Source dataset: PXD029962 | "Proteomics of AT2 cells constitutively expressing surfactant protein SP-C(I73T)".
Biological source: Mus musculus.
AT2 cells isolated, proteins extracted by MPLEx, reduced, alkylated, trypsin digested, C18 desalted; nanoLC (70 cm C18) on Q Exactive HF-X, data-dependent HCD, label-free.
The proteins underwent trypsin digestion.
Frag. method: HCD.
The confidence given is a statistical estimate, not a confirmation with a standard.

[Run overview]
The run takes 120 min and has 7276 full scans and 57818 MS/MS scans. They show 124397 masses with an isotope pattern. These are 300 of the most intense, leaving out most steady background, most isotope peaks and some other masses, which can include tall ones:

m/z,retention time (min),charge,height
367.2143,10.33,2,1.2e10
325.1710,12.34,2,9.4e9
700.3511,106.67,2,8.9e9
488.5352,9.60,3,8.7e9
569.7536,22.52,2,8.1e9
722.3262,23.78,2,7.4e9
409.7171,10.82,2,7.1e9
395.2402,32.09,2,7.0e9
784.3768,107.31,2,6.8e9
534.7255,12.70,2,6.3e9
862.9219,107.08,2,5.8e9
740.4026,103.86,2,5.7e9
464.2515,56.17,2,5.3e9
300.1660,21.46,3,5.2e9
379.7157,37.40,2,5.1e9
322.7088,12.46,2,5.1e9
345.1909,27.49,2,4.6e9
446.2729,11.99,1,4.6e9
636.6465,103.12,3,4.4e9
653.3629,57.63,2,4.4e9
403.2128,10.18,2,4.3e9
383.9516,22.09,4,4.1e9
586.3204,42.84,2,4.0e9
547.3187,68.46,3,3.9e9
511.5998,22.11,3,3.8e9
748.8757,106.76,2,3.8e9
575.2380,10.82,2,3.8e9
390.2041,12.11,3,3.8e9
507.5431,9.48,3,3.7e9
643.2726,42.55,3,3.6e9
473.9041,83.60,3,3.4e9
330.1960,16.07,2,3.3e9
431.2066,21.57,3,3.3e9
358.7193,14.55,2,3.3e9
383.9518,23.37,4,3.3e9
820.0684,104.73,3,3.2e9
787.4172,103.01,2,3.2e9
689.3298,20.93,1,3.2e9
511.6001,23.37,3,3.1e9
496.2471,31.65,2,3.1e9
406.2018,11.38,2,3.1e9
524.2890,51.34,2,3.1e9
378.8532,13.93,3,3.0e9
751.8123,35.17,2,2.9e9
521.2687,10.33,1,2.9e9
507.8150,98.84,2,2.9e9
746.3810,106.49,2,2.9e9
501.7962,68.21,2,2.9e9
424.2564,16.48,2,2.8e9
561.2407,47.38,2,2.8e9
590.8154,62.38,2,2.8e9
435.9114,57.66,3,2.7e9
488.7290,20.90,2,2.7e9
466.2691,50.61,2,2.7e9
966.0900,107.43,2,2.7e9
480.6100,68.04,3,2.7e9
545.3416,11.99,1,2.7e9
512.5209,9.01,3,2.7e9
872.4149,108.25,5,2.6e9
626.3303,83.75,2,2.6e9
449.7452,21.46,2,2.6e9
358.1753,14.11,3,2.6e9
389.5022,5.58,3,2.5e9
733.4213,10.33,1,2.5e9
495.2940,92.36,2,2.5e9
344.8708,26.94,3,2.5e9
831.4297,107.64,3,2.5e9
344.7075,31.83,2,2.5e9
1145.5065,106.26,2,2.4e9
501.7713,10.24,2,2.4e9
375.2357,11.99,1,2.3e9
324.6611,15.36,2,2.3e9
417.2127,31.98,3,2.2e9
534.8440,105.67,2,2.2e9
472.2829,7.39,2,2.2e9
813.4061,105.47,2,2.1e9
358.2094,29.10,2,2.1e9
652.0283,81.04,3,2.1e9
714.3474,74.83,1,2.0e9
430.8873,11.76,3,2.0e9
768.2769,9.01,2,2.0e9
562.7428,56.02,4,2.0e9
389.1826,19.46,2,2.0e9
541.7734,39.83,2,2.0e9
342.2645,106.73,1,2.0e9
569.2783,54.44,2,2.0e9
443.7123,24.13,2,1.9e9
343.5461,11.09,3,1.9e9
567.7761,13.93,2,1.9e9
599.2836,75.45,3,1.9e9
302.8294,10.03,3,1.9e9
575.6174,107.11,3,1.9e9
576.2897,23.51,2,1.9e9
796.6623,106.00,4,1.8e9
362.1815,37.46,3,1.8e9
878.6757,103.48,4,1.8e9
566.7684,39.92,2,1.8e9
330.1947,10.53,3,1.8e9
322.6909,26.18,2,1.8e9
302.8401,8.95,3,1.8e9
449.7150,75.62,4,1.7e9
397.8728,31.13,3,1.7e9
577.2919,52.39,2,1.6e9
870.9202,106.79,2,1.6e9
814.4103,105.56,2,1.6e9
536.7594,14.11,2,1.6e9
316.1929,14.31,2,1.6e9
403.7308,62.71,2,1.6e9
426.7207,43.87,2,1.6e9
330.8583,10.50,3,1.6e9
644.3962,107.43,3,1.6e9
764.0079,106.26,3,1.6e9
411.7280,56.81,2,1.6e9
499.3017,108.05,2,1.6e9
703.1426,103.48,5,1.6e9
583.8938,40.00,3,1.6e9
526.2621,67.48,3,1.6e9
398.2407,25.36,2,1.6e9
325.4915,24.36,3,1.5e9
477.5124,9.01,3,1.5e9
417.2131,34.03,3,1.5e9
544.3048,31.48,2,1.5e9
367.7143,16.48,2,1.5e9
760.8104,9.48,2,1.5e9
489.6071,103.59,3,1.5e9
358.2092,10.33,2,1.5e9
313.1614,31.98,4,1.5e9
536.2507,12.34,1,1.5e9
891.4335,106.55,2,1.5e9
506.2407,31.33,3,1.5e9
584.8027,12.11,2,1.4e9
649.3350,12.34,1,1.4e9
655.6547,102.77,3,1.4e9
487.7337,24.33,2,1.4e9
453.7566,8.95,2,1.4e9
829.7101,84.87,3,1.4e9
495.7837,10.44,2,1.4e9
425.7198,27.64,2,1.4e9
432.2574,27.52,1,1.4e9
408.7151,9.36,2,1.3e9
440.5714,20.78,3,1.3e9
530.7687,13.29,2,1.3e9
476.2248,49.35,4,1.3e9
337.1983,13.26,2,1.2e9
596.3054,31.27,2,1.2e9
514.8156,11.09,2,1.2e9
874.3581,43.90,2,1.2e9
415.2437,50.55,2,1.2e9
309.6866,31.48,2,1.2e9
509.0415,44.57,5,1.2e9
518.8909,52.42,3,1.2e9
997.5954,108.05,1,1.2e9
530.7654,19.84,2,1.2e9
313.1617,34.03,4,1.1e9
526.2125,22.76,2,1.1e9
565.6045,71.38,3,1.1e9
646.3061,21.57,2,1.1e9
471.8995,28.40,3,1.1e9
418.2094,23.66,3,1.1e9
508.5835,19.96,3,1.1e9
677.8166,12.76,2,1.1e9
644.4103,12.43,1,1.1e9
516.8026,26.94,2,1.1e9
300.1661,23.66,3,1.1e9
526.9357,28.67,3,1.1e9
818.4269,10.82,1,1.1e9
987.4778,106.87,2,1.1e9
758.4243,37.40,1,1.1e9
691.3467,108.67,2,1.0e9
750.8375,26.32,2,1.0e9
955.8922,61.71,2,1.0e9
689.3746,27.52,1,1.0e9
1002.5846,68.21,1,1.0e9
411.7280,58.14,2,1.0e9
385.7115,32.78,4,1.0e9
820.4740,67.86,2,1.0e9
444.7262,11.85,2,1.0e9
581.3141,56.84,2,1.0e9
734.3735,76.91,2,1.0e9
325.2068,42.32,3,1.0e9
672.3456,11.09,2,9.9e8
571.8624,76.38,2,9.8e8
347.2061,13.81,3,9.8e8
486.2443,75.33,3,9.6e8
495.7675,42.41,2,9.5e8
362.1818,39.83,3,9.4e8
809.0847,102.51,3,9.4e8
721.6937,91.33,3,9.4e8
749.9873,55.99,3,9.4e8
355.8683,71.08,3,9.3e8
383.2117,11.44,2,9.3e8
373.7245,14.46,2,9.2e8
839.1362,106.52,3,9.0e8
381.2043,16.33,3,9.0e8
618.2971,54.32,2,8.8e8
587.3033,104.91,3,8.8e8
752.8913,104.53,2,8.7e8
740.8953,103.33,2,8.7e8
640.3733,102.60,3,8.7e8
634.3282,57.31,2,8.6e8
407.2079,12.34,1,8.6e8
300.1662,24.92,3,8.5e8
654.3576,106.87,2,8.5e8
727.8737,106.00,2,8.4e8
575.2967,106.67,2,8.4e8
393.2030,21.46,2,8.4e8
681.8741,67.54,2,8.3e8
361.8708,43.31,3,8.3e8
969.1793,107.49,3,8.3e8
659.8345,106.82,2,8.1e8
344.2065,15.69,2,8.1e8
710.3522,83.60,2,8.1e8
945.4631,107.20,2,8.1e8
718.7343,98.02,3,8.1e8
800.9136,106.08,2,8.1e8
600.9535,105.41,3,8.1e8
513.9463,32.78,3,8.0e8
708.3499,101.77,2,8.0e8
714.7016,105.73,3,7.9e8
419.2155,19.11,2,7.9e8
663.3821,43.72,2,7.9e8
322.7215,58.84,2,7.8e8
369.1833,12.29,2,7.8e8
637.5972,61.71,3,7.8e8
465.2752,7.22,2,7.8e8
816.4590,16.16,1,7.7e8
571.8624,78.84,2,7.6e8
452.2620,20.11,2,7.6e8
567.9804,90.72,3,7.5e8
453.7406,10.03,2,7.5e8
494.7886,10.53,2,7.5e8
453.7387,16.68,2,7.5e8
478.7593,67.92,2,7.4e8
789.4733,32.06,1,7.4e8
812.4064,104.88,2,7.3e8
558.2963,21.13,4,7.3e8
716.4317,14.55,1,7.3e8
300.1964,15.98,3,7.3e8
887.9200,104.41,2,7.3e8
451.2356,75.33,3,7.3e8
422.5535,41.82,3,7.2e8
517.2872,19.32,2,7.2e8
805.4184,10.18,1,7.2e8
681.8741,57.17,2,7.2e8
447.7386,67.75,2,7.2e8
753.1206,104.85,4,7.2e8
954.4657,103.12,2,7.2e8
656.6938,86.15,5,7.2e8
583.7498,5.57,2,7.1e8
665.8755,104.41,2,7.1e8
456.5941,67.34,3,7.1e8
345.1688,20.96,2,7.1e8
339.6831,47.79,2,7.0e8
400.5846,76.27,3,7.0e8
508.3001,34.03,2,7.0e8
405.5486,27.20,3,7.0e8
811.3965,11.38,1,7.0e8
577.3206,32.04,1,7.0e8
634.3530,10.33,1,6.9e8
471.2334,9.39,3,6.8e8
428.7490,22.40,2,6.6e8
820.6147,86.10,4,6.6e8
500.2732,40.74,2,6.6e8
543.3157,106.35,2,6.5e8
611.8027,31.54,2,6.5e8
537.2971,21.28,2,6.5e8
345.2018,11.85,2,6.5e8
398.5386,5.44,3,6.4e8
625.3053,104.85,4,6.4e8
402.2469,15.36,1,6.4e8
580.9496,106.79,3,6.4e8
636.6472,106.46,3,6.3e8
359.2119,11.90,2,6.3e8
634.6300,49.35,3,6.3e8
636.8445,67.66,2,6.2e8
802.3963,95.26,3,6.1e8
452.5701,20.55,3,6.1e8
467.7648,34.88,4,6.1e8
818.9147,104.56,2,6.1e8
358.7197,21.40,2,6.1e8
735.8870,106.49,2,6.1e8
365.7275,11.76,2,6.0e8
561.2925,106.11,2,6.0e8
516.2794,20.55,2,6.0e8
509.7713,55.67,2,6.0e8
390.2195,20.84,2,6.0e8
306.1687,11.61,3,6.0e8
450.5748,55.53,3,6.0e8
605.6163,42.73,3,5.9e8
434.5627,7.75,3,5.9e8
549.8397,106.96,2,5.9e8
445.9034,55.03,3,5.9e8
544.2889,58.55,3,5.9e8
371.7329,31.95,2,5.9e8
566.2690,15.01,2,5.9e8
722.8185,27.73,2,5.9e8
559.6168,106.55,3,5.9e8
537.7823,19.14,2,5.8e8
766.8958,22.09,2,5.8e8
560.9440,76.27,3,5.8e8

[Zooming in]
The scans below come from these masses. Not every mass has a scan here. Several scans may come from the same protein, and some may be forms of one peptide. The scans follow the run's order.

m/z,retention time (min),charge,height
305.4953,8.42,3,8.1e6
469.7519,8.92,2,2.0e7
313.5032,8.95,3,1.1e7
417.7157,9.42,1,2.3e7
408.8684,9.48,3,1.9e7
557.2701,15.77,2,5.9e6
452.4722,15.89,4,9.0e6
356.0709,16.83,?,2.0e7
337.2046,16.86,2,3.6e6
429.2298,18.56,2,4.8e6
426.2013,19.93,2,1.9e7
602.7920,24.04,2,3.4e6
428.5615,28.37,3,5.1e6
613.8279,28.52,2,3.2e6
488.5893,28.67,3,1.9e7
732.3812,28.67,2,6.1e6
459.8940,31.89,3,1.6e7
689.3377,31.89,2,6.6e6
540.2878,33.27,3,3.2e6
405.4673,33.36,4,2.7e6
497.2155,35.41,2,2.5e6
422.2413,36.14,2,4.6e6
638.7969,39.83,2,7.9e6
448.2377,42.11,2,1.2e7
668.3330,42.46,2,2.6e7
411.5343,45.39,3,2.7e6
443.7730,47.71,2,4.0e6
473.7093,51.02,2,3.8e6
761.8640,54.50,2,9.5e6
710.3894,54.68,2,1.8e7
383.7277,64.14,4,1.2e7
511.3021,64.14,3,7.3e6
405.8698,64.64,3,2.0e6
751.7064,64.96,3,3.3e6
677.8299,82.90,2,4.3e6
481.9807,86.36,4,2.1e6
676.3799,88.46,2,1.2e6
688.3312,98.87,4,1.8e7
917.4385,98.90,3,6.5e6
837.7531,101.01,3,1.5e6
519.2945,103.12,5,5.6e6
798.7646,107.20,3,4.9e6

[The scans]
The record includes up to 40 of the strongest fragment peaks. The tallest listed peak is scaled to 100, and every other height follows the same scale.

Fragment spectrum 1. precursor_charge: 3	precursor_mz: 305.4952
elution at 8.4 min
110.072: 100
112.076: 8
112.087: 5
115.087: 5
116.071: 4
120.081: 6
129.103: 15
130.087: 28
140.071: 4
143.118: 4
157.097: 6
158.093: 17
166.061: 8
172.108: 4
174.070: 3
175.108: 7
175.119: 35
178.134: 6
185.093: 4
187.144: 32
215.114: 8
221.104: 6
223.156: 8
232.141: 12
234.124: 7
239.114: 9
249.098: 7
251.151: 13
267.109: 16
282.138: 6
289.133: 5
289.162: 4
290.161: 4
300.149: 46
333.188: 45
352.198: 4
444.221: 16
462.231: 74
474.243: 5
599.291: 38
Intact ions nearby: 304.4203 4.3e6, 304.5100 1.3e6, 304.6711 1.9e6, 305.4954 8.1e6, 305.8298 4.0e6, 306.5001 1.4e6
Top candidate: TTLHETGR, 0.99
From: Endosome/lysosome-associated apoptosis and autophagy regulator 1 (Elapor1, A2AFS3)
Assigned peaks:
* 175.12 = y1
* 232.14 = y2
* 333.19 = y3
* 462.23 = y4
* 599.29 = y5
* 300.15 = y5²⁺
* 158.09 = y1-NH3
* 215.11 = y2-NH3
* 444.22 = y4-H2O
* 185.09 = b2-H2O
* 175.11 = a2
* 223.16 = internal LH-CO
* 239.11 = internal HE-CO
* 249.10 = internal HE-H2O
* 251.15 = internal LH
* 267.11 = internal HE
* 352.20 = internal TLH
* 110.07 = immonium H
* 112.09 = immonium R-NH3

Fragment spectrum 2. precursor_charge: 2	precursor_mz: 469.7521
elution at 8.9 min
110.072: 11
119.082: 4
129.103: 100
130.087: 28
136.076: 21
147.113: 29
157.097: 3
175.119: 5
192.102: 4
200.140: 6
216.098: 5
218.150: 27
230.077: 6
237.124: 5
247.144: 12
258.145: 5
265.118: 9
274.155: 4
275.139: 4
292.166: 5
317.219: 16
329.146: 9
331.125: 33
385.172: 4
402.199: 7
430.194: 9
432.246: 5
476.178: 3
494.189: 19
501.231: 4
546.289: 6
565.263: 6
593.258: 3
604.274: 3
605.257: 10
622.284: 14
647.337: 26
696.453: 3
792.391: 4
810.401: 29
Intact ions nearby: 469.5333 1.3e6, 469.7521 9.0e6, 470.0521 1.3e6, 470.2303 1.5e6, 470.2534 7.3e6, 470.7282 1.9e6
Top candidate: KYTNDVAK, 0.99
From: Endosome/lysosome-associated apoptosis and autophagy regulator 1 (Elapor1, A2AFS3)
Assigned peaks:
* 147.11 = y1
* 218.15 = y2
* 317.22 = y3
* 432.25 = y4
* 546.29 = y5
* 647.34 = y6
* 810.40 = y7
* 292.17 = b2
* 622.28 = b5
* 792.39 = b7
* 129.10 = y1-H2O
* 130.09 = y1-NH3
* 200.14 = y2-H2O
* 274.16 = b2-H2O
* 275.14 = b2-NH3
* 604.27 = b5-H2O
* 605.26 = b5-NH3
* 216.10 = internal TN
* 230.08 = internal ND
* 237.12 = internal YT-CO
* 265.12 = internal YT
* 329.15 = internal NDV
* 331.13 = internal TND
* 430.19 = internal TNDV
* 494.19 = internal YTND
* 136.08 = immonium Y

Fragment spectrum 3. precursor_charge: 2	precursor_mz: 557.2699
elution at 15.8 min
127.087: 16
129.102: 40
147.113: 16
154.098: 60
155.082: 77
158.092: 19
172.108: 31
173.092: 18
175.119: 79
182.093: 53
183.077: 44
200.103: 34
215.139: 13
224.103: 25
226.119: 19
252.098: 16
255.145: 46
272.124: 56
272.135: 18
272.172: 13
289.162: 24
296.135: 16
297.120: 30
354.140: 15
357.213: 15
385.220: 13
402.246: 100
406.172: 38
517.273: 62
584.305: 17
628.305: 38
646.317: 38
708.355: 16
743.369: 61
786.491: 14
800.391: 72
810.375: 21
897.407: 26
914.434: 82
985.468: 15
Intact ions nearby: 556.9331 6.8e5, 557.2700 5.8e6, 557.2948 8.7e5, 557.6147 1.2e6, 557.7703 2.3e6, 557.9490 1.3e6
Top candidate: QANGPEDLNR, 0.99
From: Destrin (Dstn, Q9R0P5)
Assigned peaks:
* 175.12 = y1
* 289.16 = y2
* 402.25 = y3
* 517.27 = y4
* 646.32 = y5
* 743.37 = y6
* 800.39 = y7
* 914.43 = y8
* 985.47 = y9
* 200.10 = b2
* 158.09 = y1-NH3
* 272.14 = y2-NH3
* 385.22 = y3-NH3
* 628.31 = y5-H2O
* 897.41 = y8-NH3
* 182.09 = b2-H2O
* 183.08 = b2-NH3
* 296.14 = b3-H2O
* 297.12 = b3-NH3
* 354.14 = b4-NH3
* 172.11 = a2
* 127.09 = internal GP-CO
* 155.08 = internal GP

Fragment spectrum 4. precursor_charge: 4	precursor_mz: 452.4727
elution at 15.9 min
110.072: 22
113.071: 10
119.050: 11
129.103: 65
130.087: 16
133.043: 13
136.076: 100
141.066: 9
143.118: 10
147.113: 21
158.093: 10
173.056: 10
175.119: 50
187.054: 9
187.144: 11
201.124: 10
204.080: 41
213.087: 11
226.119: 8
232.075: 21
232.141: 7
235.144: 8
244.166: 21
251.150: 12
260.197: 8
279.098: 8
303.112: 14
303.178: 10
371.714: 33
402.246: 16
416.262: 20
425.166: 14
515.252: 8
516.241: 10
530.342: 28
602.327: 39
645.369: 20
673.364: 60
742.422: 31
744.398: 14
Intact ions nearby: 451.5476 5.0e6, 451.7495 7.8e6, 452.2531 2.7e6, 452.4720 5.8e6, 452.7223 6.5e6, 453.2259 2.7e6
Top candidate: NSKGEVYDGDPDKVQR, 0.99
From: Mitochondrial import inner membrane translocase subunit TIM44 (Timm44, O35857)
Assigned peaks:
* 175.12 = y1
* 303.18 = y2
* 402.25 = y3
* 530.34 = y4
* 645.37 = y5
* 742.42 = y6
* 371.71 = y6²⁺
* 515.25 = y9²⁺
* 516.24 = b5
* 158.09 = y1-NH3
* 136.08 = immonium Y

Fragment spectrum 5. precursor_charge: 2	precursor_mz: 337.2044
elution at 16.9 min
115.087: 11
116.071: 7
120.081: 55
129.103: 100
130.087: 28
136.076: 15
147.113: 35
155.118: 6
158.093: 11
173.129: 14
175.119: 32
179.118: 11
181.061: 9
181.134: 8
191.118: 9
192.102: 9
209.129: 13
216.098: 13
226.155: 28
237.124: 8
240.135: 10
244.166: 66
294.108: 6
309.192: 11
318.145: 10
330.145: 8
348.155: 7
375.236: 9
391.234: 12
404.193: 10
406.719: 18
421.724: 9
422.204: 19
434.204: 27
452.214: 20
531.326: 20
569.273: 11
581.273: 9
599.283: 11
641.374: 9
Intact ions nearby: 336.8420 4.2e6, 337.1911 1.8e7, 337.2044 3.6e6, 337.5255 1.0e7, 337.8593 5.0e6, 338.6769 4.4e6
Top candidate: AAGVLSR, 0.85
From: Tetratricopeptide repeat protein 12 (Ttc12, Q8BW49)
Assigned peaks:
* 175.12 = y1
* 375.24 = y3
* 531.33 = y5
* 158.09 = y1-NH3
* 115.09 = a2

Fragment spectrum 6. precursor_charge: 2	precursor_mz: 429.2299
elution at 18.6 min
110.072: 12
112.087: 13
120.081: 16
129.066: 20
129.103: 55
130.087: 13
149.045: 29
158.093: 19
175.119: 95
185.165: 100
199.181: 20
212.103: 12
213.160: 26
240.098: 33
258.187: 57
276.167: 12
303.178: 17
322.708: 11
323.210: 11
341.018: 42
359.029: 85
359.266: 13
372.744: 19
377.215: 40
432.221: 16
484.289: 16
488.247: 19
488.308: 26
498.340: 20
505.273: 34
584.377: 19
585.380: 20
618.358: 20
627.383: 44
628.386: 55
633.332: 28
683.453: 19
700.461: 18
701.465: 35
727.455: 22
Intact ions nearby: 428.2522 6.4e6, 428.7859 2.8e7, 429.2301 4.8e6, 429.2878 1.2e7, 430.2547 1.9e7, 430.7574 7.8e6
Top candidate: [Gln->pyro-Glu]-QQLQTTR, 0.99
From: Pre-mRNA-processing factor 19 (Prpf19, Q99KP6)
Assigned peaks:
* 175.12 = y1
* 276.17 = y2
* 377.22 = y3
* 505.27 = y4
* 618.36 = y5
* 240.10 = b2
* 158.09 = y1-NH3
* 488.25 = y4-NH3
* 212.10 = a2
* 112.09 = immonium R-NH3

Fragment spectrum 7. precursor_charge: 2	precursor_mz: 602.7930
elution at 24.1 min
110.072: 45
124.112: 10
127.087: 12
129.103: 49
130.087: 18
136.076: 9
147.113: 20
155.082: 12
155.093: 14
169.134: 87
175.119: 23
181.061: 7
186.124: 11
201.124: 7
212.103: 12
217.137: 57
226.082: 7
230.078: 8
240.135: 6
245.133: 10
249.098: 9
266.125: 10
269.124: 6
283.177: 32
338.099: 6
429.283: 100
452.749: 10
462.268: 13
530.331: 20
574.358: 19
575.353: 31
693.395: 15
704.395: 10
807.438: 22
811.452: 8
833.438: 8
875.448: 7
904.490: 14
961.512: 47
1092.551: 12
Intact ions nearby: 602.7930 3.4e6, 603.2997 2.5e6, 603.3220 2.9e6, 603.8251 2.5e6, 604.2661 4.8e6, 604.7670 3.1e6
Top candidate: QNEEELSTVR, 0.90
From: Thyroid hormone receptor interactor 11 (Trip11, B2RY51)
Assigned peaks:
* 175.12 = y1
* 462.27 = y4
* 575.35 = y5
* 704.40 = y6
* 833.44 = y7
* 226.08 = b2-NH3
Another precursor seems to contribute: IMGPNYTPGKK (2+, m/z 603.32): y1 147.11, b2 245.13, y4 429.28, y5 530.33, y6 693.40, y7 807.44, y8 904.49, y9 961.51, y10 1092.55

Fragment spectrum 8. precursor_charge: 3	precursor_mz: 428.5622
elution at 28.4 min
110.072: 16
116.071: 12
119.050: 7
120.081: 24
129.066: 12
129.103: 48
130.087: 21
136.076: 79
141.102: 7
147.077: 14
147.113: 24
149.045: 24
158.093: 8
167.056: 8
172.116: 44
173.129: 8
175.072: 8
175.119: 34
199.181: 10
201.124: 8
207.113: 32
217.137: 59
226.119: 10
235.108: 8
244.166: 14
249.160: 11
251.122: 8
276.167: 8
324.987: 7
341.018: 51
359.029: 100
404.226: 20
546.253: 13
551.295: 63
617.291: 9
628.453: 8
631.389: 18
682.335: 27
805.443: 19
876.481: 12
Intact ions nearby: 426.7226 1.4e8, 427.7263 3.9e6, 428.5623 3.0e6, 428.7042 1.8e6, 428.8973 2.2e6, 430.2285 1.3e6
Top candidate: MIYASSK[Carbamidomethyl]DAIK, 0.35
From: Destrin (Dstn, Q9R0P5) (or a close relative), if the peptide is right
Assigned peaks:
* 147.11 = y1
* 631.39 = y5
* 805.44 = y7
* 876.48 = y8
* 129.10 = y1-H2O
* 130.09 = y1-NH3
* 217.14 = a2
* 136.08 = immonium Y

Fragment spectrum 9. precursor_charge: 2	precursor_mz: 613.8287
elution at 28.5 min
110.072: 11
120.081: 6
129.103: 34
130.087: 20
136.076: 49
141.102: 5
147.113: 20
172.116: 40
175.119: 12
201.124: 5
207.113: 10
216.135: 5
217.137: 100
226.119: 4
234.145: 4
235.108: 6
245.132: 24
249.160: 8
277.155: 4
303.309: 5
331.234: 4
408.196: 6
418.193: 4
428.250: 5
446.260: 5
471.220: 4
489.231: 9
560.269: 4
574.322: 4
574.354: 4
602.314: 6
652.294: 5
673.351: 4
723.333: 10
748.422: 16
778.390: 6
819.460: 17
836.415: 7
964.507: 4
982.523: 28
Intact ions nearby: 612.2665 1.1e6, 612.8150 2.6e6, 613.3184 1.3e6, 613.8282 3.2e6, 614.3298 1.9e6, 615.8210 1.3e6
Top candidate: MIYASSKDAIK, 0.99
From: Destrin (Dstn, Q9R0P5) (or a close relative)
Assigned peaks:
* 147.11 = y1
* 331.23 = y3
* 446.26 = y4
* 574.35 = y5
* 748.42 = y7
* 819.46 = y8
* 982.52 = y9
* 245.13 = b2
* 408.20 = b3
* 129.10 = y1-H2O
* 130.09 = y1-NH3
* 428.25 = y4-H2O
* 964.51 = y9-H2O
* 217.14 = a2
* 207.11 = internal YA-CO
* 216.14 = internal SK
* 235.11 = internal YA
* 249.16 = internal IY-CO
* 277.16 = internal IY
* 418.19 = internal SSKD
* 136.08 = immonium Y

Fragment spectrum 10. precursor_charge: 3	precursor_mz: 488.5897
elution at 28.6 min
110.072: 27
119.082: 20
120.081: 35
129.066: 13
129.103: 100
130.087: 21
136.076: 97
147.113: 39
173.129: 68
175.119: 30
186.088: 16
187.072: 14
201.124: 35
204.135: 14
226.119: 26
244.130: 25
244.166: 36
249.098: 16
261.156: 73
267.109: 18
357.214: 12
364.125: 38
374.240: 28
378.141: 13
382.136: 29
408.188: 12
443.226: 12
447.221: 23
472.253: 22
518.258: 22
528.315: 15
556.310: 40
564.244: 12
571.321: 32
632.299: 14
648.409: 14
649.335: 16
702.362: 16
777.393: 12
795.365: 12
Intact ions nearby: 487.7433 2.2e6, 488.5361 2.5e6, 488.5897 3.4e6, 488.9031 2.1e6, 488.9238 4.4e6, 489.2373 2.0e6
Top candidate: KDAQILYNAGENK, 0.99
From: Annexin A3 (Anxa3, O35639)
Assigned peaks:
* 147.11 = y1
* 261.16 = y2
* 447.22 = y4
* 518.26 = y5
* 632.30 = y6
* 795.37 = y7
* 244.13 = b2
* 443.23 = b4
* 556.31 = b5
* 129.10 = y1-H2O
* 130.09 = y1-NH3
* 226.12 = b2-H2O
* 528.32 = a5
* 136.08 = immonium Y
Another precursor seems to contribute: EHDPVGQMVNNPK (3+, m/z 488.90): y2 244.17, b2 267.11, b3 382.14, y4 472.25, y5 571.32, y6 702.36

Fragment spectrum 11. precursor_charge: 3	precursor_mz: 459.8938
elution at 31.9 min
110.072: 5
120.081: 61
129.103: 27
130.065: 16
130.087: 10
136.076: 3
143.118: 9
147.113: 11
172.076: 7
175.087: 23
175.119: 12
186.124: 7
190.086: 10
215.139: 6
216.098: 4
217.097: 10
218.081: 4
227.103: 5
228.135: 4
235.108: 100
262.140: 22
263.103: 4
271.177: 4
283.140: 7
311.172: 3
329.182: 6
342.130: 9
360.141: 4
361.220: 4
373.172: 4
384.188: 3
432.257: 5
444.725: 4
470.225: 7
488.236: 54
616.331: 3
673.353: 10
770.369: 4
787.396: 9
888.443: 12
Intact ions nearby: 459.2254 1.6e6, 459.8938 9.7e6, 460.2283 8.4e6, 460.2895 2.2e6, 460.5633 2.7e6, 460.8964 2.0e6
Top candidate: DFGGITNGKPEDK, 0.99
From: Complex I assembly factor ACAD9, mitochondrial (Acad9, Q8JZN5)
Assigned peaks:
* 147.11 = y1
* 262.14 = y2
* 488.24 = y4
* 616.33 = y5
* 673.35 = y6
* 787.40 = y7
* 888.44 = y8
* 444.73 = y8²⁺
* 263.10 = b2
* 129.10 = y1-H2O
* 130.09 = y1-NH3
* 373.17 = y3-H2O
* 470.23 = y4-H2O
* 770.37 = y7-NH3
* 235.11 = a2
* 186.12 = internal GK
* 215.14 = internal IT
* 216.10 = internal TN
* 227.10 = internal PE
* 228.14 = internal GGI
* 311.17 = internal ITN-H2O
* 329.18 = internal ITN
* 342.13 = internal PED
* 120.08 = immonium F

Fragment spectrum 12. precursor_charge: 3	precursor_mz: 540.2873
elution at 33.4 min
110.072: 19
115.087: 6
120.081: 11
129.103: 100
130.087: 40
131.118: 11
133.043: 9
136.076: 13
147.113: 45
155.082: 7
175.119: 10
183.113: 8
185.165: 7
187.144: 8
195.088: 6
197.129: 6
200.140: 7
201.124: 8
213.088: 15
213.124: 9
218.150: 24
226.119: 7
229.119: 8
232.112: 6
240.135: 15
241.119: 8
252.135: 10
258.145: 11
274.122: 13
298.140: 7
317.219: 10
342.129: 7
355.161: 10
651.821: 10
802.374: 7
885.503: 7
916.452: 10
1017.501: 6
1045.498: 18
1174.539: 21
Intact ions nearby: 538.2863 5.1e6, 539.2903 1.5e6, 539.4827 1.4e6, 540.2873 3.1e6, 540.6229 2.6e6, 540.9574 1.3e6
Top candidate: KEEYERLPQEVAK, 0.90
From: Deoxynucleoside triphosphate triphosphohydrolase SAMHD1 (Samhd1, Q60710)
Assigned peaks:
* 147.11 = y1
* 218.15 = y2
* 317.22 = y3
* 258.15 = b2
* 651.82 = b10²⁺
* 129.10 = y1-H2O
* 130.09 = y1-NH3
* 200.14 = y2-H2O
* 201.12 = y2-NH3
* 240.14 = b2-H2O
* 241.12 = b2-NH3
* 355.16 = internal PQE
* 136.08 = immonium Y

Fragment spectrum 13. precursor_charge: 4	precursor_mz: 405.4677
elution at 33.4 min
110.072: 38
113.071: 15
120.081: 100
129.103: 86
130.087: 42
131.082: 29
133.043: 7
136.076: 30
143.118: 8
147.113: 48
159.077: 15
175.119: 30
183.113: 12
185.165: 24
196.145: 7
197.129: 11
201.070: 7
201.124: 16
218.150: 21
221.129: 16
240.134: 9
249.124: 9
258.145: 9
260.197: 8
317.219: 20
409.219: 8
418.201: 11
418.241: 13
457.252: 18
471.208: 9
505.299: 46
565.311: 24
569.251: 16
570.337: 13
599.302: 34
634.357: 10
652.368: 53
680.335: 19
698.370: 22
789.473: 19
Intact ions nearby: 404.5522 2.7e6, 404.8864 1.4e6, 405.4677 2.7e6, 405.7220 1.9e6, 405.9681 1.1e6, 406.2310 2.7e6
The same neutral mass as scan 12, at another charge and at about the same time. Recurring here: that scan's b2, y1, y2 and y3.
Top candidate: KEEYERLPQEVAK, 0.90
From: Deoxynucleoside triphosphate triphosphohydrolase SAMHD1 (Samhd1, Q60710)
Assigned peaks:
* 147.11 = y1
* 218.15 = y2
* 317.22 = y3
* 258.15 = b2
* 418.20 = b6²⁺
* 129.10 = y1-H2O
* 130.09 = y1-NH3
* 201.12 = y2-NH3
* 240.13 = b2-H2O
* 136.08 = immonium Y

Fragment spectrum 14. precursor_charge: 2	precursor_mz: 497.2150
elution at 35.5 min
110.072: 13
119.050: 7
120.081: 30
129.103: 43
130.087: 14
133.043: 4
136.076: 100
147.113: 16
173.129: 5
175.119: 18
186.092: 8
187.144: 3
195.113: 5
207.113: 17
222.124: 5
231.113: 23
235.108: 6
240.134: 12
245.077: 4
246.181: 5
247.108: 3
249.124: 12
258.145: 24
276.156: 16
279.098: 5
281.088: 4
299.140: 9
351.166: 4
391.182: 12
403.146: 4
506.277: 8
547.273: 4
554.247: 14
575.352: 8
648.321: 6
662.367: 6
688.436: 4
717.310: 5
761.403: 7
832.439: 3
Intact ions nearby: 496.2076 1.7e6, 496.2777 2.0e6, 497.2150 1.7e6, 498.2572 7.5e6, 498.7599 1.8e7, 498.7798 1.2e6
Top candidate: EFYYDEK, 0.95
From: V-type proton ATPase subunit C 2 (Atp6v1c2, Q99L60)
Assigned peaks:
* 147.11 = y1
* 276.16 = y2
* 391.18 = y3
* 554.25 = y4
* 717.31 = y5
* 129.10 = y1-H2O
* 130.09 = y1-NH3
* 258.15 = y2-H2O
* 249.12 = a2
* 245.08 = internal DE
* 279.10 = internal YD
* 120.08 = immonium F
* 136.08 = immonium Y

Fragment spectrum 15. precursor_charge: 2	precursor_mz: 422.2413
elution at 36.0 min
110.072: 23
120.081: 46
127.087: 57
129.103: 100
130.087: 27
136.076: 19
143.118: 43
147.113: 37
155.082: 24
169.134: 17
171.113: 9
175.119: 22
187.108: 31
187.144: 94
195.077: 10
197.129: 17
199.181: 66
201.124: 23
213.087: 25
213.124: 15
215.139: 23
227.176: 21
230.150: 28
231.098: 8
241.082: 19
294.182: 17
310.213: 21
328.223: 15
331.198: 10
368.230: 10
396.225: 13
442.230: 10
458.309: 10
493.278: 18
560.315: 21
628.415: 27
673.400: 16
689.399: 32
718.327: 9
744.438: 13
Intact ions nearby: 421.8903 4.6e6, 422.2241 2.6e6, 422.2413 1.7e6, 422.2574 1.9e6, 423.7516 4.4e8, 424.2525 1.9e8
Top candidate: GPPVAGAFK, 0.99
From: Parkin coregulated gene protein homolog (Pacrg, Q9DAK2)
Assigned peaks:
* 147.11 = y1
* 294.18 = y2
* 493.28 = y5
* 689.40 = y7
* 155.08 = b2
* 129.10 = y1-H2O
* 130.09 = y1-NH3
* 127.09 = a2
* 396.23 = internal PVAGA
* 120.08 = immonium F

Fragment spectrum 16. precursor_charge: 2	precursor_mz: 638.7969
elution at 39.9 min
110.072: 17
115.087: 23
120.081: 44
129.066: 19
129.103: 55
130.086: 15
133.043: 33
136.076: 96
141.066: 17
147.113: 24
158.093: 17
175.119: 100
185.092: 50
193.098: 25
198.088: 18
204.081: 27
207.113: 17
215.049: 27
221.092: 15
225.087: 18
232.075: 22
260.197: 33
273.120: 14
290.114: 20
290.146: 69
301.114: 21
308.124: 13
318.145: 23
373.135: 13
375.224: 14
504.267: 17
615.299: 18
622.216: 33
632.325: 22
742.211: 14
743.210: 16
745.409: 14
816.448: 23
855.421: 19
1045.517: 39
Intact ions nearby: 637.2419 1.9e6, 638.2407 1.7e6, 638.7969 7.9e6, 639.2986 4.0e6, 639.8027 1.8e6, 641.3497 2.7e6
Top candidate: AC[Carbamidomethyl]GGDAIQEDLK, 0.99
From: F-actin-uncapping protein LRRC16A (Carmil1, Q6EDY6)
Assigned peaks:
* 147.11 = y1
* 260.20 = y2
* 375.22 = y3
* 504.27 = y4
* 632.33 = y5
* 745.41 = y6
* 816.45 = y7
* 1045.52 = y10
* 232.08 = b2
* 129.10 = y1-H2O
* 130.09 = y1-NH3
* 615.30 = y5-NH3
* 204.08 = a2
* 301.11 = internal GGDA
* 373.14 = internal QED
* 133.04 = immonium C(cam)

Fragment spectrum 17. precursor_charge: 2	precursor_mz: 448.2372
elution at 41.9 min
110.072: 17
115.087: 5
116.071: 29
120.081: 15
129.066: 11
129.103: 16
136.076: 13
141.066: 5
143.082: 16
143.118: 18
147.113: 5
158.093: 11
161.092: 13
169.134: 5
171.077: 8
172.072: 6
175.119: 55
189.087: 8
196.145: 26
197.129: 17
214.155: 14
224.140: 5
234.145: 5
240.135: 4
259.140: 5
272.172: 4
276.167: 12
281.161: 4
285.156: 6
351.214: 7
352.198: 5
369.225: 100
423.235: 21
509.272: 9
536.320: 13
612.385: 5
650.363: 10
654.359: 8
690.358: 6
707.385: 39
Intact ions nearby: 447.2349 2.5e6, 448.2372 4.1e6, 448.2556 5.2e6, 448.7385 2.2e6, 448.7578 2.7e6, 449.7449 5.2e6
Top candidate: STGNLFTR, 0.99
From: V-type proton ATPase subunit C 2 (Atp6v1c2, Q99L60)
Assigned peaks:
* 175.12 = y1
* 276.17 = y2
* 423.24 = y3
* 536.32 = y4
* 650.36 = y5
* 707.39 = y6
* 189.09 = b2
* 158.09 = y1-NH3
* 259.14 = y2-NH3
* 690.36 = y6-NH3
* 171.08 = b2-H2O
* 161.09 = a2
* 285.16 = internal GNL
* 120.08 = immonium F

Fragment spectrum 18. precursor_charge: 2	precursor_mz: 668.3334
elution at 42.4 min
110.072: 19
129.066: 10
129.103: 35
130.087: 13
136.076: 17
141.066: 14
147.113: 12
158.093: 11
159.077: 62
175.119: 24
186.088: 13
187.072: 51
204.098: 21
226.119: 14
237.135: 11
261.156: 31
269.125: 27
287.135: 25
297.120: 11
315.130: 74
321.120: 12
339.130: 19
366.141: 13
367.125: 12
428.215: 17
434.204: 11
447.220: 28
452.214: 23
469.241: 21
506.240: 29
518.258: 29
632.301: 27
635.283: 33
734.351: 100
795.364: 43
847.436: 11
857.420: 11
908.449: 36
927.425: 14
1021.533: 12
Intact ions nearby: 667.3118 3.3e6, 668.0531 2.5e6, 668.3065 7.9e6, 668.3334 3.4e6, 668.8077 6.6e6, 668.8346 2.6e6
Compared with scan 10, this peptide measures about 128.10 Da lighter. The peaks in common include scan 10's y1, y2, y4, y5, y6 and y7. Shifted by that mass: scan 10's b4 to 315.13 (b3 here), b5 to 428.22 (b4 here).
Top candidate: DAQILYNAGENK, 0.99
From: Annexin A3 (Anxa3, O35639)
Assigned peaks:
* 147.11 = y1
* 261.16 = y2
* 447.22 = y4
* 518.26 = y5
* 632.30 = y6
* 795.36 = y7
* 908.45 = y8
* 1021.53 = y9
* 187.07 = b2
* 315.13 = b3
* 428.22 = b4
* 129.10 = y1-H2O
* 130.09 = y1-NH3
* 297.12 = b3-H2O
* 159.08 = a2
* 287.14 = a3
* 129.07 = internal AG
* 158.09 = internal NA-CO
* 186.09 = internal NA
* 136.08 = immonium Y

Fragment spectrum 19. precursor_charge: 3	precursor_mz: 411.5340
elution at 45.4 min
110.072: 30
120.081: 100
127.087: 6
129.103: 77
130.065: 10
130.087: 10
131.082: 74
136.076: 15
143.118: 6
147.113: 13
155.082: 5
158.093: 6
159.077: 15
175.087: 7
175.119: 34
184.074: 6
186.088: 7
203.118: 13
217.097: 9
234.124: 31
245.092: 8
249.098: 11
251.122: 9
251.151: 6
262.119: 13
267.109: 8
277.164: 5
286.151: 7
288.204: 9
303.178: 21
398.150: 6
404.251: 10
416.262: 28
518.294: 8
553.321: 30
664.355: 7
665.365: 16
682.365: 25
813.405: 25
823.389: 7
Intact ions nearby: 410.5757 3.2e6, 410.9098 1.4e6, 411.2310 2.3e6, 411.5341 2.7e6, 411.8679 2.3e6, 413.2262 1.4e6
Top candidate: SANFMEHIQR, 0.99
From: E3 ubiquitin-protein ligase RNF114 (Rnf114, Q9ET26)
Assigned peaks:
* 175.12 = y1
* 303.18 = y2
* 416.26 = y3
* 553.32 = y4
* 277.16 = y4²⁺
* 682.37 = y5
* 813.41 = y6
* 159.08 = b2
* 158.09 = y1-NH3
* 286.15 = y2-NH3
* 664.36 = y5-H2O
* 131.08 = a2
* 186.09 = internal AN
* 234.12 = internal NF-CO
* 249.10 = internal EH-H2O
* 251.15 = internal HI
* 262.12 = internal NF
* 267.11 = internal EH
* 398.15 = internal MEH
* 110.07 = immonium H
* 120.08 = immonium F

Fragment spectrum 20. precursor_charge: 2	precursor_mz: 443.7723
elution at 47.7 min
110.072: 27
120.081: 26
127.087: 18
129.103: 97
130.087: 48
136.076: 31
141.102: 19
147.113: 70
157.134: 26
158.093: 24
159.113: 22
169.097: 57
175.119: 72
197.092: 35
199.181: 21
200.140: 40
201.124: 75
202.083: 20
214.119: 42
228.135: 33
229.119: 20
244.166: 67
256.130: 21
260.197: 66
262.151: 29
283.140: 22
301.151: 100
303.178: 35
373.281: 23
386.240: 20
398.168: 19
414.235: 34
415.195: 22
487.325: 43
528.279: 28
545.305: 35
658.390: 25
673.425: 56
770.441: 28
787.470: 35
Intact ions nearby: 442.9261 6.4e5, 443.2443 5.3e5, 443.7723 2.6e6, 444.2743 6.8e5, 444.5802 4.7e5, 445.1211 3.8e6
Top candidate: VNSVNILK, 0.99
From: T-complex protein 1 subunit alpha (Tcp1, P11983)
Assigned peaks:
* 147.11 = y1
* 260.20 = y2
* 373.28 = y3
* 487.33 = y4
* 244.17 = y4²⁺
* 673.43 = y6
* 787.47 = y7
* 214.12 = b2
* 301.15 = b3
* 129.10 = y1-H2O
* 130.09 = y1-NH3
* 770.44 = y7-NH3
* 197.09 = b2-NH3
* 283.14 = b3-H2O
* 200.14 = internal NI-CO
* 202.08 = internal NS
* 228.14 = internal NI
* 414.24 = internal SVNI
* 415.20 = internal NSVN

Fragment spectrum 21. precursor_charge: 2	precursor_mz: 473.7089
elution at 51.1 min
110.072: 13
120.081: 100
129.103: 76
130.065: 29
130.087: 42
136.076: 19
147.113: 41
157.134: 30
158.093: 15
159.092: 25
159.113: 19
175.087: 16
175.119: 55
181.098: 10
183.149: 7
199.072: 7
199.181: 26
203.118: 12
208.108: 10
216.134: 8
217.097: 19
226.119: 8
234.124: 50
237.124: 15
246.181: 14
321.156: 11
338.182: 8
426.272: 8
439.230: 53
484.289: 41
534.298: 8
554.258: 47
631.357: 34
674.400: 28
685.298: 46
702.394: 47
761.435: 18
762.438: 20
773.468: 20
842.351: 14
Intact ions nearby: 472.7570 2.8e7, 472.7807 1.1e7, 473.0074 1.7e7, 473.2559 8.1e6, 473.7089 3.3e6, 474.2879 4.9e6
Top candidate: NFMDTYR, 0.99
From: Sterol O-acyltransferase 1 (Soat1, Q61263)
Assigned peaks:
* 175.12 = y1
* 338.18 = y2
* 439.23 = y3
* 554.26 = y4
* 685.30 = y5
* 158.09 = y1-NH3
* 321.16 = y2-NH3
* 234.12 = a2
* 120.08 = immonium F
* 136.08 = immonium Y

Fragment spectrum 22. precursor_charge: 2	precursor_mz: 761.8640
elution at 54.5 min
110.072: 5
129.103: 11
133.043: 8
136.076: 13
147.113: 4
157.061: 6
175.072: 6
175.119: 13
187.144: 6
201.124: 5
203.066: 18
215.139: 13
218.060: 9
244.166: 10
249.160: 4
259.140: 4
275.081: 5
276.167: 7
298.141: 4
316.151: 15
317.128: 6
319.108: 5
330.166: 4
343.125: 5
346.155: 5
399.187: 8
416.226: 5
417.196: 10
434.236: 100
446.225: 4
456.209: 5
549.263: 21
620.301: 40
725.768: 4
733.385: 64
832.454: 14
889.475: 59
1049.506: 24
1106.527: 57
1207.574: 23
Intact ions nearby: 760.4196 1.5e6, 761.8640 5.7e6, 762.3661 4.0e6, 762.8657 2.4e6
Top candidate: SDLTGC[Carbamidomethyl]GVLADGTTR, 0.99
From: a variant or close relative of All-trans-retinol dehydrogenase [NAD(+)] ADH7 (Adh7, Q64437)
Assigned peaks:
* 175.12 = y1
* 276.17 = y2
* 434.24 = y4
* 549.26 = y5
* 620.30 = y6
* 733.39 = y7
* 832.45 = y8
* 889.48 = y9
* 1049.51 = y10
* 1106.53 = y11
* 1207.57 = y12
* 203.07 = b2
* 316.15 = b3
* 417.20 = b4
* 259.14 = y2-NH3
* 416.23 = y4-H2O
* 298.14 = b3-H2O
* 399.19 = b4-H2O
* 456.21 = b5-H2O
* 175.07 = a2
* 187.14 = internal LT-CO
* 215.14 = internal LT
* 218.06 = internal GC[Carbamidomethyl]
* 275.08 = internal GC[Carbamidomethyl]G
* 317.13 = internal C[Carbamidomethyl]GV
* 319.11 = internal TGC[Carbamidomethyl]
* 330.17 = internal DLT
* 133.04 = immonium C(cam)

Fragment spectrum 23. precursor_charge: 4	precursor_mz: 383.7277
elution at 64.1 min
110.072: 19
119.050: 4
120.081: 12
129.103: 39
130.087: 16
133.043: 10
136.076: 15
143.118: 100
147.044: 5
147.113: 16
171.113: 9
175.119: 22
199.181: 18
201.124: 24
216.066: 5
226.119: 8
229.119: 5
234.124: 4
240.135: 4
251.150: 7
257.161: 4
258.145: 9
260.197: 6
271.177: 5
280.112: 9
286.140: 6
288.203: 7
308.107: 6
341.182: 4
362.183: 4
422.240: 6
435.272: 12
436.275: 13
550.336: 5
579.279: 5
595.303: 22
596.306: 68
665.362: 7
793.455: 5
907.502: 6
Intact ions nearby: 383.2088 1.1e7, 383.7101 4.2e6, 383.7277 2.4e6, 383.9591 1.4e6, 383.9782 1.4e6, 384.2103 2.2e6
Top candidate: IIGIDINKDKFQK, 0.99
From: All-trans-retinol dehydrogenase [NAD(+)] ADH7 (Adh7, Q64437)
Assigned peaks:
* 147.11 = y1
* 422.24 = y3
* 550.34 = y4
* 665.36 = y5
* 793.46 = y6
* 907.50 = y7
* 129.10 = y1-H2O
* 130.09 = y1-NH3
* 257.16 = y2-H2O
* 258.15 = y2-NH3
* 199.18 = a2
* 120.08 = immonium F

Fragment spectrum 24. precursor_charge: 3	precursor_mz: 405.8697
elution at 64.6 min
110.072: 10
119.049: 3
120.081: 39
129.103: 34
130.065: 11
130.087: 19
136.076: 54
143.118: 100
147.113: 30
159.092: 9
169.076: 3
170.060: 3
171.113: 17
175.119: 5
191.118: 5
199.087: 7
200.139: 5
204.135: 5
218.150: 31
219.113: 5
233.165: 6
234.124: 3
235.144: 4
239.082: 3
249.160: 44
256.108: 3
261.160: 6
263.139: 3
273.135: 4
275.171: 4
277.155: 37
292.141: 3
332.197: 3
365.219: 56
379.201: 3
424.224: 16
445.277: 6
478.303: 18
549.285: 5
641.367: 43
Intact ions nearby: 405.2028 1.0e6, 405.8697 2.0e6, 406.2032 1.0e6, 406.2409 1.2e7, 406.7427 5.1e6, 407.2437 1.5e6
Top candidate: NWFEGHGLAGK, 0.90
From: Protein unc-45 homolog A (Unc45a, Q99KD5)
Assigned peaks:
* 147.11 = y1
* 204.14 = y2
* 275.17 = y3
* 445.28 = y5
* 129.10 = y1-H2O
* 130.09 = y1-NH3
* 273.14 = a2
* 110.07 = immonium H
* 120.08 = immonium F
* 159.09 = immonium W

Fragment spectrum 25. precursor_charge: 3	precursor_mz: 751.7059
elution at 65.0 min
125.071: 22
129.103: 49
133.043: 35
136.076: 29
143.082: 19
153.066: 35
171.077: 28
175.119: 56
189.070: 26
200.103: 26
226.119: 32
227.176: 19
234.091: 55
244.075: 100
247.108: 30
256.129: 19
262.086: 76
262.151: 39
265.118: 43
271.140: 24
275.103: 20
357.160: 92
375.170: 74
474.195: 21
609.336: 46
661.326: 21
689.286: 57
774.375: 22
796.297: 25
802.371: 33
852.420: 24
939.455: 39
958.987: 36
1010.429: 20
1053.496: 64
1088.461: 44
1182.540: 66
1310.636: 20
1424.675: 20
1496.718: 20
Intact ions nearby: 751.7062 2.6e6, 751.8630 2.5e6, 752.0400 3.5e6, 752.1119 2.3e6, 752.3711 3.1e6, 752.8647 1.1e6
Top candidate: C[Carbamidomethyl]TLLAAQANKENSNESFISR, 0.99
From: Rabankyrin-5 (Ankfy1, Q810B6)
Assigned peaks:
* 175.12 = y1
* 262.15 = y2
* 609.34 = y5
* 852.42 = y7
* 939.46 = y8
* 1053.50 = y9
* 1182.54 = y10
* 1310.64 = y11
* 1424.68 = y12
* 262.09 = b2
* 375.17 = b3
* 244.08 = b2-H2O
* 357.16 = b3-H2O
* 133.04 = a1
* 234.09 = a2
* 143.08 = internal AA
* 200.10 = internal AQ
* 227.18 = internal LL
* 271.14 = internal AAQ

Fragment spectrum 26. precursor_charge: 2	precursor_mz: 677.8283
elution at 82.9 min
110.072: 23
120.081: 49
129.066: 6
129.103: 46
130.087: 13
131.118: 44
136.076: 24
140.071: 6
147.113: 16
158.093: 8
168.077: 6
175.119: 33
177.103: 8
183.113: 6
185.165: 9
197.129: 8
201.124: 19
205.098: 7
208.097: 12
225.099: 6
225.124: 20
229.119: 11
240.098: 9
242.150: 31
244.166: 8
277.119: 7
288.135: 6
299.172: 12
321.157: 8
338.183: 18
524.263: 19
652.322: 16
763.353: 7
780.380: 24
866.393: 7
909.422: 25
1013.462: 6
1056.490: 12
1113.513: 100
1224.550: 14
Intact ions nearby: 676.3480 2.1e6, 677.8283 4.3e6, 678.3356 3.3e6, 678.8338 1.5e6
Top candidate: LQGFEQQWYR, 0.90
From: Beta-glucuronidase (Gusb, P12265)
Assigned peaks:
* 175.12 = y1
* 338.18 = y2
* 524.26 = y3
* 652.32 = y4
* 780.38 = y5
* 909.42 = y6
* 1056.49 = y7
* 1113.51 = y8
* 242.15 = b2
* 299.17 = b3
* 158.09 = y1-NH3
* 321.16 = y2-NH3
* 763.35 = y5-NH3
* 1224.55 = y9-NH3
* 225.12 = b2-NH3
* 177.10 = internal GF-CO
* 205.10 = internal GF
* 277.12 = internal FE
* 120.08 = immonium F
* 136.08 = immonium Y

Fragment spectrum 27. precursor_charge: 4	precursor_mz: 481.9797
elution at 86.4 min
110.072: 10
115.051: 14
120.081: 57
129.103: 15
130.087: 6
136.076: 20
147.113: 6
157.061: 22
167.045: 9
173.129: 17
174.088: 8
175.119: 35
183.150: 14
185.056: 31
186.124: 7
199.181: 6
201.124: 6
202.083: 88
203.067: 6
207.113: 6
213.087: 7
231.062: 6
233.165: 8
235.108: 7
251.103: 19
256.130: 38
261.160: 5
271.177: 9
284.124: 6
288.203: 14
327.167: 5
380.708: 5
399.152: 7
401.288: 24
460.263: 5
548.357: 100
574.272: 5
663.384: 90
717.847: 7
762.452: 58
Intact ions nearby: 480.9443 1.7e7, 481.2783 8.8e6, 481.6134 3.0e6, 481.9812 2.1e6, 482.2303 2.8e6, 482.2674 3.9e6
Top candidate: DDIFSSLEEEGKDRER, 0.90
From: Emerin (Emd, O08579)
Assigned peaks:
* 175.12 = y1
* 460.26 = y3
* 380.71 = y6²⁺
* 574.27 = y9²⁺
* 717.85 = y12²⁺
* 231.06 = b2
* 203.07 = a2
* 120.08 = immonium F
Another precursor seems to contribute: SNVDFLLR (2+, m/z 482.27): b2 202.08, y2 288.20, y3 401.29, y4 548.36, y5 663.38, y6 762.45

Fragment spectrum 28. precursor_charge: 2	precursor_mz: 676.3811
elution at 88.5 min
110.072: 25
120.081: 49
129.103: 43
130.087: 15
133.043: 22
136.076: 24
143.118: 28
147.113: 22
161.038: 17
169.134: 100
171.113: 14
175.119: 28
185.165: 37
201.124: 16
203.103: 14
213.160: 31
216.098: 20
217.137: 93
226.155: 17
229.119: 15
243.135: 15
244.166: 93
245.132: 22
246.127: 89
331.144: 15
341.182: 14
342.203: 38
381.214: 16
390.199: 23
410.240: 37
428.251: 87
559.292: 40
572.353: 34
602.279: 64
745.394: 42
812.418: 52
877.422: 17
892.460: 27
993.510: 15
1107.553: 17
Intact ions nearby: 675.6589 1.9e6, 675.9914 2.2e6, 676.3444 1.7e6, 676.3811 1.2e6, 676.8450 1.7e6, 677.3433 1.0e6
Top candidate: VLEVVPLPDGGEK, 0.99
From: ATPase family, AAA domain containing 2B (Atad2b, E9Q166)
Assigned peaks:
* 147.11 = y1
* 390.20 = y4
* 602.28 = y6
* 812.42 = y8
* 213.16 = b2
* 342.20 = b3
* 129.10 = y1-H2O
* 130.09 = y1-NH3
* 185.17 = a2
Another precursor seems to contribute: IMNTFSVMPSPK (2+, m/z 676.34): y2 244.17, b2 245.13, y4 428.25, y5 559.29, y7 745.39, y8 892.46, y9 993.51, y10 1107.55

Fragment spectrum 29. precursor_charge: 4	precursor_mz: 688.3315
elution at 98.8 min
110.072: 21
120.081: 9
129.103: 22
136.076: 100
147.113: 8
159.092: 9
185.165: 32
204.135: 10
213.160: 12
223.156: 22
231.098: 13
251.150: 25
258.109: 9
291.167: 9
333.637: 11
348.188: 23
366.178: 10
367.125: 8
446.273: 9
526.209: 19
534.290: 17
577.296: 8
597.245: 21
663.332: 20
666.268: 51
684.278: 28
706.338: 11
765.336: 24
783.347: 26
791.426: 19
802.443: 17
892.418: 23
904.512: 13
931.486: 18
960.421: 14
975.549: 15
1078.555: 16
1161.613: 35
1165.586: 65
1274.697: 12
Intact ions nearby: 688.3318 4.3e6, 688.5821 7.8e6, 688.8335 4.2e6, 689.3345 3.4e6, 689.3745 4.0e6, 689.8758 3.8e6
Top candidate: HIDC[Carbamidomethyl]ASVYGNETEIGEALKESVGSGK, 0.99
From: Aldo-keto reductase family 1 member A1 (Akr1a1, Q9JII6)
Assigned peaks:
* 147.11 = y1
* 204.14 = y2
* 291.17 = y3
* 348.19 = y4
* 534.29 = y6
* 663.33 = y7
* 791.43 = y8
* 904.51 = y9
* 975.55 = y10
* 1161.61 = y12
* 1274.70 = y13
* 251.15 = b2
* 366.18 = b3
* 526.21 = b4
* 597.25 = b5
* 684.28 = b6
* 783.35 = b7
* 129.10 = y1-H2O
* 666.27 = b6-H2O
* 333.64 = b6-H2O²⁺
* 765.34 = b7-H2O
* 223.16 = a2
* 231.10 = internal ET
* 258.11 = internal GEA
* 110.07 = immonium H
* 136.08 = immonium Y

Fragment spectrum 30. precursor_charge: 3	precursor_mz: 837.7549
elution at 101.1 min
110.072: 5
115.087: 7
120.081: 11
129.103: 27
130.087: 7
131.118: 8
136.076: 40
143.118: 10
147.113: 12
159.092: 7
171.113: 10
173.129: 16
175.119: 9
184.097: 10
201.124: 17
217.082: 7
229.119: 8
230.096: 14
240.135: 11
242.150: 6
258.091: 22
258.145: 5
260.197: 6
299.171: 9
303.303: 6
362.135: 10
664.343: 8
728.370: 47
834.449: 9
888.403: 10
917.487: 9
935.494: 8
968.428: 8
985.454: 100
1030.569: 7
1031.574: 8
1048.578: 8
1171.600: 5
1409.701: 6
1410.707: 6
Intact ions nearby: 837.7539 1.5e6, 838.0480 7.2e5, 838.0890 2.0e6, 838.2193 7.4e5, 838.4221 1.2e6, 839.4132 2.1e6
Top candidate: VEANLHGLTLYDTVPC[Carbamidomethyl]PVNNER, 0.90
From: DNA damage-regulated autophagy modulator protein 2 (Dram2, Q9CR48)
Assigned peaks:
* 175.12 = y1
* 728.37 = y6
* 888.40 = y7
* 985.45 = y8
* 229.12 = b2
* 664.34 = b6
* 834.45 = b8
* 935.49 = b9
* 1048.58 = b10
* 968.43 = y8-NH3
* 917.49 = b9-H2O
* 1030.57 = b10-H2O
* 1409.70 = b13-H2O
* 201.12 = a2
* 143.12 = internal GL-CO
* 171.11 = internal GL
* 217.08 = internal DT
* 230.10 = internal PC[Carbamidomethyl]-CO
* 258.09 = internal PC[Carbamidomethyl]
* 299.17 = internal ANL
* 110.07 = immonium H
* 136.08 = immonium Y
* 1031.57 = b10-H2O+i
* 1410.71 = b13-H2O+i

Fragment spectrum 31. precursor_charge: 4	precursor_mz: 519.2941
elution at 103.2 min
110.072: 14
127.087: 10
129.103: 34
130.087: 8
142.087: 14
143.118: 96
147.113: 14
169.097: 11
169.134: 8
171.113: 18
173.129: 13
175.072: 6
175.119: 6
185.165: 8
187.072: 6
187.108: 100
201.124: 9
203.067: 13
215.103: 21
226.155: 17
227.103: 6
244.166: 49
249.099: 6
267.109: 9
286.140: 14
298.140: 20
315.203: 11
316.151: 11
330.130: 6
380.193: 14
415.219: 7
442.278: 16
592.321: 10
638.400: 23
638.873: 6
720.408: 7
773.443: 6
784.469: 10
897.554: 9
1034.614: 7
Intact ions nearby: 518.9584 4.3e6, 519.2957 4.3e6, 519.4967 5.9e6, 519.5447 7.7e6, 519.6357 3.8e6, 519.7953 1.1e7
Top candidate: no reliable match

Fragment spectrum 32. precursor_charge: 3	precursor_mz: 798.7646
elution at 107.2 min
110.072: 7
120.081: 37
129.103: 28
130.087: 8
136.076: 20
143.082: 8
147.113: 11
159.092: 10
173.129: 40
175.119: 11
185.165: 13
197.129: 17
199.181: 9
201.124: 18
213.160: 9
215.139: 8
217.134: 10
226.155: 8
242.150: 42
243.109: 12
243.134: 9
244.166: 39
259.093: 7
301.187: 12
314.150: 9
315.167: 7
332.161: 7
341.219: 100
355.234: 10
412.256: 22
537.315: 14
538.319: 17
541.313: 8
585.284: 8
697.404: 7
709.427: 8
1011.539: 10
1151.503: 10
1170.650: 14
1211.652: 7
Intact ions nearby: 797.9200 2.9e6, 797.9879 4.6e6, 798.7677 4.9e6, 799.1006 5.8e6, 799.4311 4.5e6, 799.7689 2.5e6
Top candidate: AAVLWGVNQPFSIEEIEVAPPK, 0.99
From: All-trans-retinol dehydrogenase [NAD(+)] ADH7 (Adh7, Q64437)
Assigned peaks:
* 147.11 = y1
* 244.17 = y2
* 341.22 = y3
* 412.26 = y4
* 1011.54 = y9
* 1211.65 = y11
* 143.08 = b2
* 242.15 = b3
* 355.23 = b4
* 541.31 = b5
* 697.40 = b7
* 129.10 = y1-H2O
* 130.09 = y1-NH3
* 226.16 = y2-H2O
* 173.13 = internal SI-CO
* 185.17 = internal VL-CO
* 201.12 = internal SI
* 213.16 = internal VL
* 215.14 = internal IE-CO
* 243.11 = internal NQ
* 243.13 = internal IE
* 259.09 = internal EE
* 314.15 = internal PFS-H2O
* 332.16 = internal PFS
* 120.08 = immonium F
* 159.09 = immonium W

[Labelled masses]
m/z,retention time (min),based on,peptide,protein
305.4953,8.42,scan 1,TTLHETGR,Elapor1
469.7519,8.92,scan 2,KYTNDVAK,Elapor1
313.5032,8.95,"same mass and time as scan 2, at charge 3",KYTNDVAK,Elapor1
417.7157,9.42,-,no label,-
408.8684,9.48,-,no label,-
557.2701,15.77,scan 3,QANGPEDLNR,Dstn
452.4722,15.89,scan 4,NSKGEVYDGDPDKVQR,Timm44
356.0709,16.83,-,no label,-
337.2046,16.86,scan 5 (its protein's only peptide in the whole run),AAGVLSR,Ttc12 (rests on one peptide)
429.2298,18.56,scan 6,[Gln->pyro-Glu]-QQLQTTR,Prpf19
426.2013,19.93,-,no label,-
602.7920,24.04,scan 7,QNEEELSTVR,Trip11
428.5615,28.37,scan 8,MIYASSK[Carbamidomethyl]DAIK (only a guess),"Dstn (or a close relative), if the peptide is right"
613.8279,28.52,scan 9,MIYASSKDAIK,Dstn (or a close relative)
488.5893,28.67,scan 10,KDAQILYNAGENK,Anxa3
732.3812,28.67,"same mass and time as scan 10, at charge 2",KDAQILYNAGENK,Anxa3
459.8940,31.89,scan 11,DFGGITNGKPEDK,Acad9
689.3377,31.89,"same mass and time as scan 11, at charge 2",DFGGITNGKPEDK,Acad9
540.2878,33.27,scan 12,KEEYERLPQEVAK,Samhd1
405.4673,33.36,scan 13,KEEYERLPQEVAK,Samhd1
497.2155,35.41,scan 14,EFYYDEK,Atp6v1c2
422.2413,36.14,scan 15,GPPVAGAFK,Pacrg
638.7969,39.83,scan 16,AC[Carbamidomethyl]GGDAIQEDLK,Carmil1
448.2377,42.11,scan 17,STGNLFTR,Atp6v1c2
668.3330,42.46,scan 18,DAQILYNAGENK,Anxa3
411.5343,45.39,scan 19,SANFMEHIQR,Rnf114
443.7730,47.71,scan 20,VNSVNILK,Tcp1
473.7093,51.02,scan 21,NFMDTYR,Soat1
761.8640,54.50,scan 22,SDLTGC[Carbamidomethyl]GVLADGTTR,a variant or close relative of Adh7
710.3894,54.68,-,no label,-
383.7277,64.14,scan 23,IIGIDINKDKFQK,Adh7
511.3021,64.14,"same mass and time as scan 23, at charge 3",IIGIDINKDKFQK,Adh7
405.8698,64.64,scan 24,NWFEGHGLAGK,Unc45a
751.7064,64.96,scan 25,C[Carbamidomethyl]TLLAAQANKENSNESFISR,Ankfy1
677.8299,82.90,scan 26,LQGFEQQWYR,Gusb
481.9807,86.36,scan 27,DDIFSSLEEEGKDRER,Emd
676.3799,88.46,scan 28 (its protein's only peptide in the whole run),VLEVVPLPDGGEK,Atad2b (rests on one peptide)
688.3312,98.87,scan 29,HIDC[Carbamidomethyl]ASVYGNETEIGEALKESVGSGK,Akr1a1
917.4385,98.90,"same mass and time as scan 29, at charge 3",HIDC[Carbamidomethyl]ASVYGNETEIGEALKESVGSGK,Akr1a1
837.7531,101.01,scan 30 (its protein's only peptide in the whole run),VEANLHGLTLYDTVPC[Carbamidomethyl]PVNNER,Dram2 (rests on one peptide)
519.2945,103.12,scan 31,no label,-
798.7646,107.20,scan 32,AAVLWGVNQPFSIEEIEVAPPK,Adh7

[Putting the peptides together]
- Scans 1 and 2: 2 peptides of Endosome/lysosome-associated apoptosis and autophagy regulator 1 (Elapor1, A2AFS3). These scans cover residues 552-567 of its 1009 residues.
- Scans 3 and 9: 2 peptides of Destrin (Dstn, Q9R0P5). These scans cover residues 115-125 and 136-145 of its 165 residues. 1 of the peptides could also come from a close relative. Scan 8 may belong here too.
- Scans 10 and 18: 2 peptides of Annexin A3 (Anxa3, O35639). These scans cover residues 177-189 of its 323 residues.
- Scans 14 and 17: 2 peptides of V-type proton ATPase subunit C 2 (Atp6v1c2, Q99L60). These scans cover residues 156-163 and 249-255 of its 427 residues.
- Scans 22, 23 and 32: 3 peptides of All-trans-retinol dehydrogenase [NAD(+)] ADH7 (Adh7, Q64437) or of its close relatives.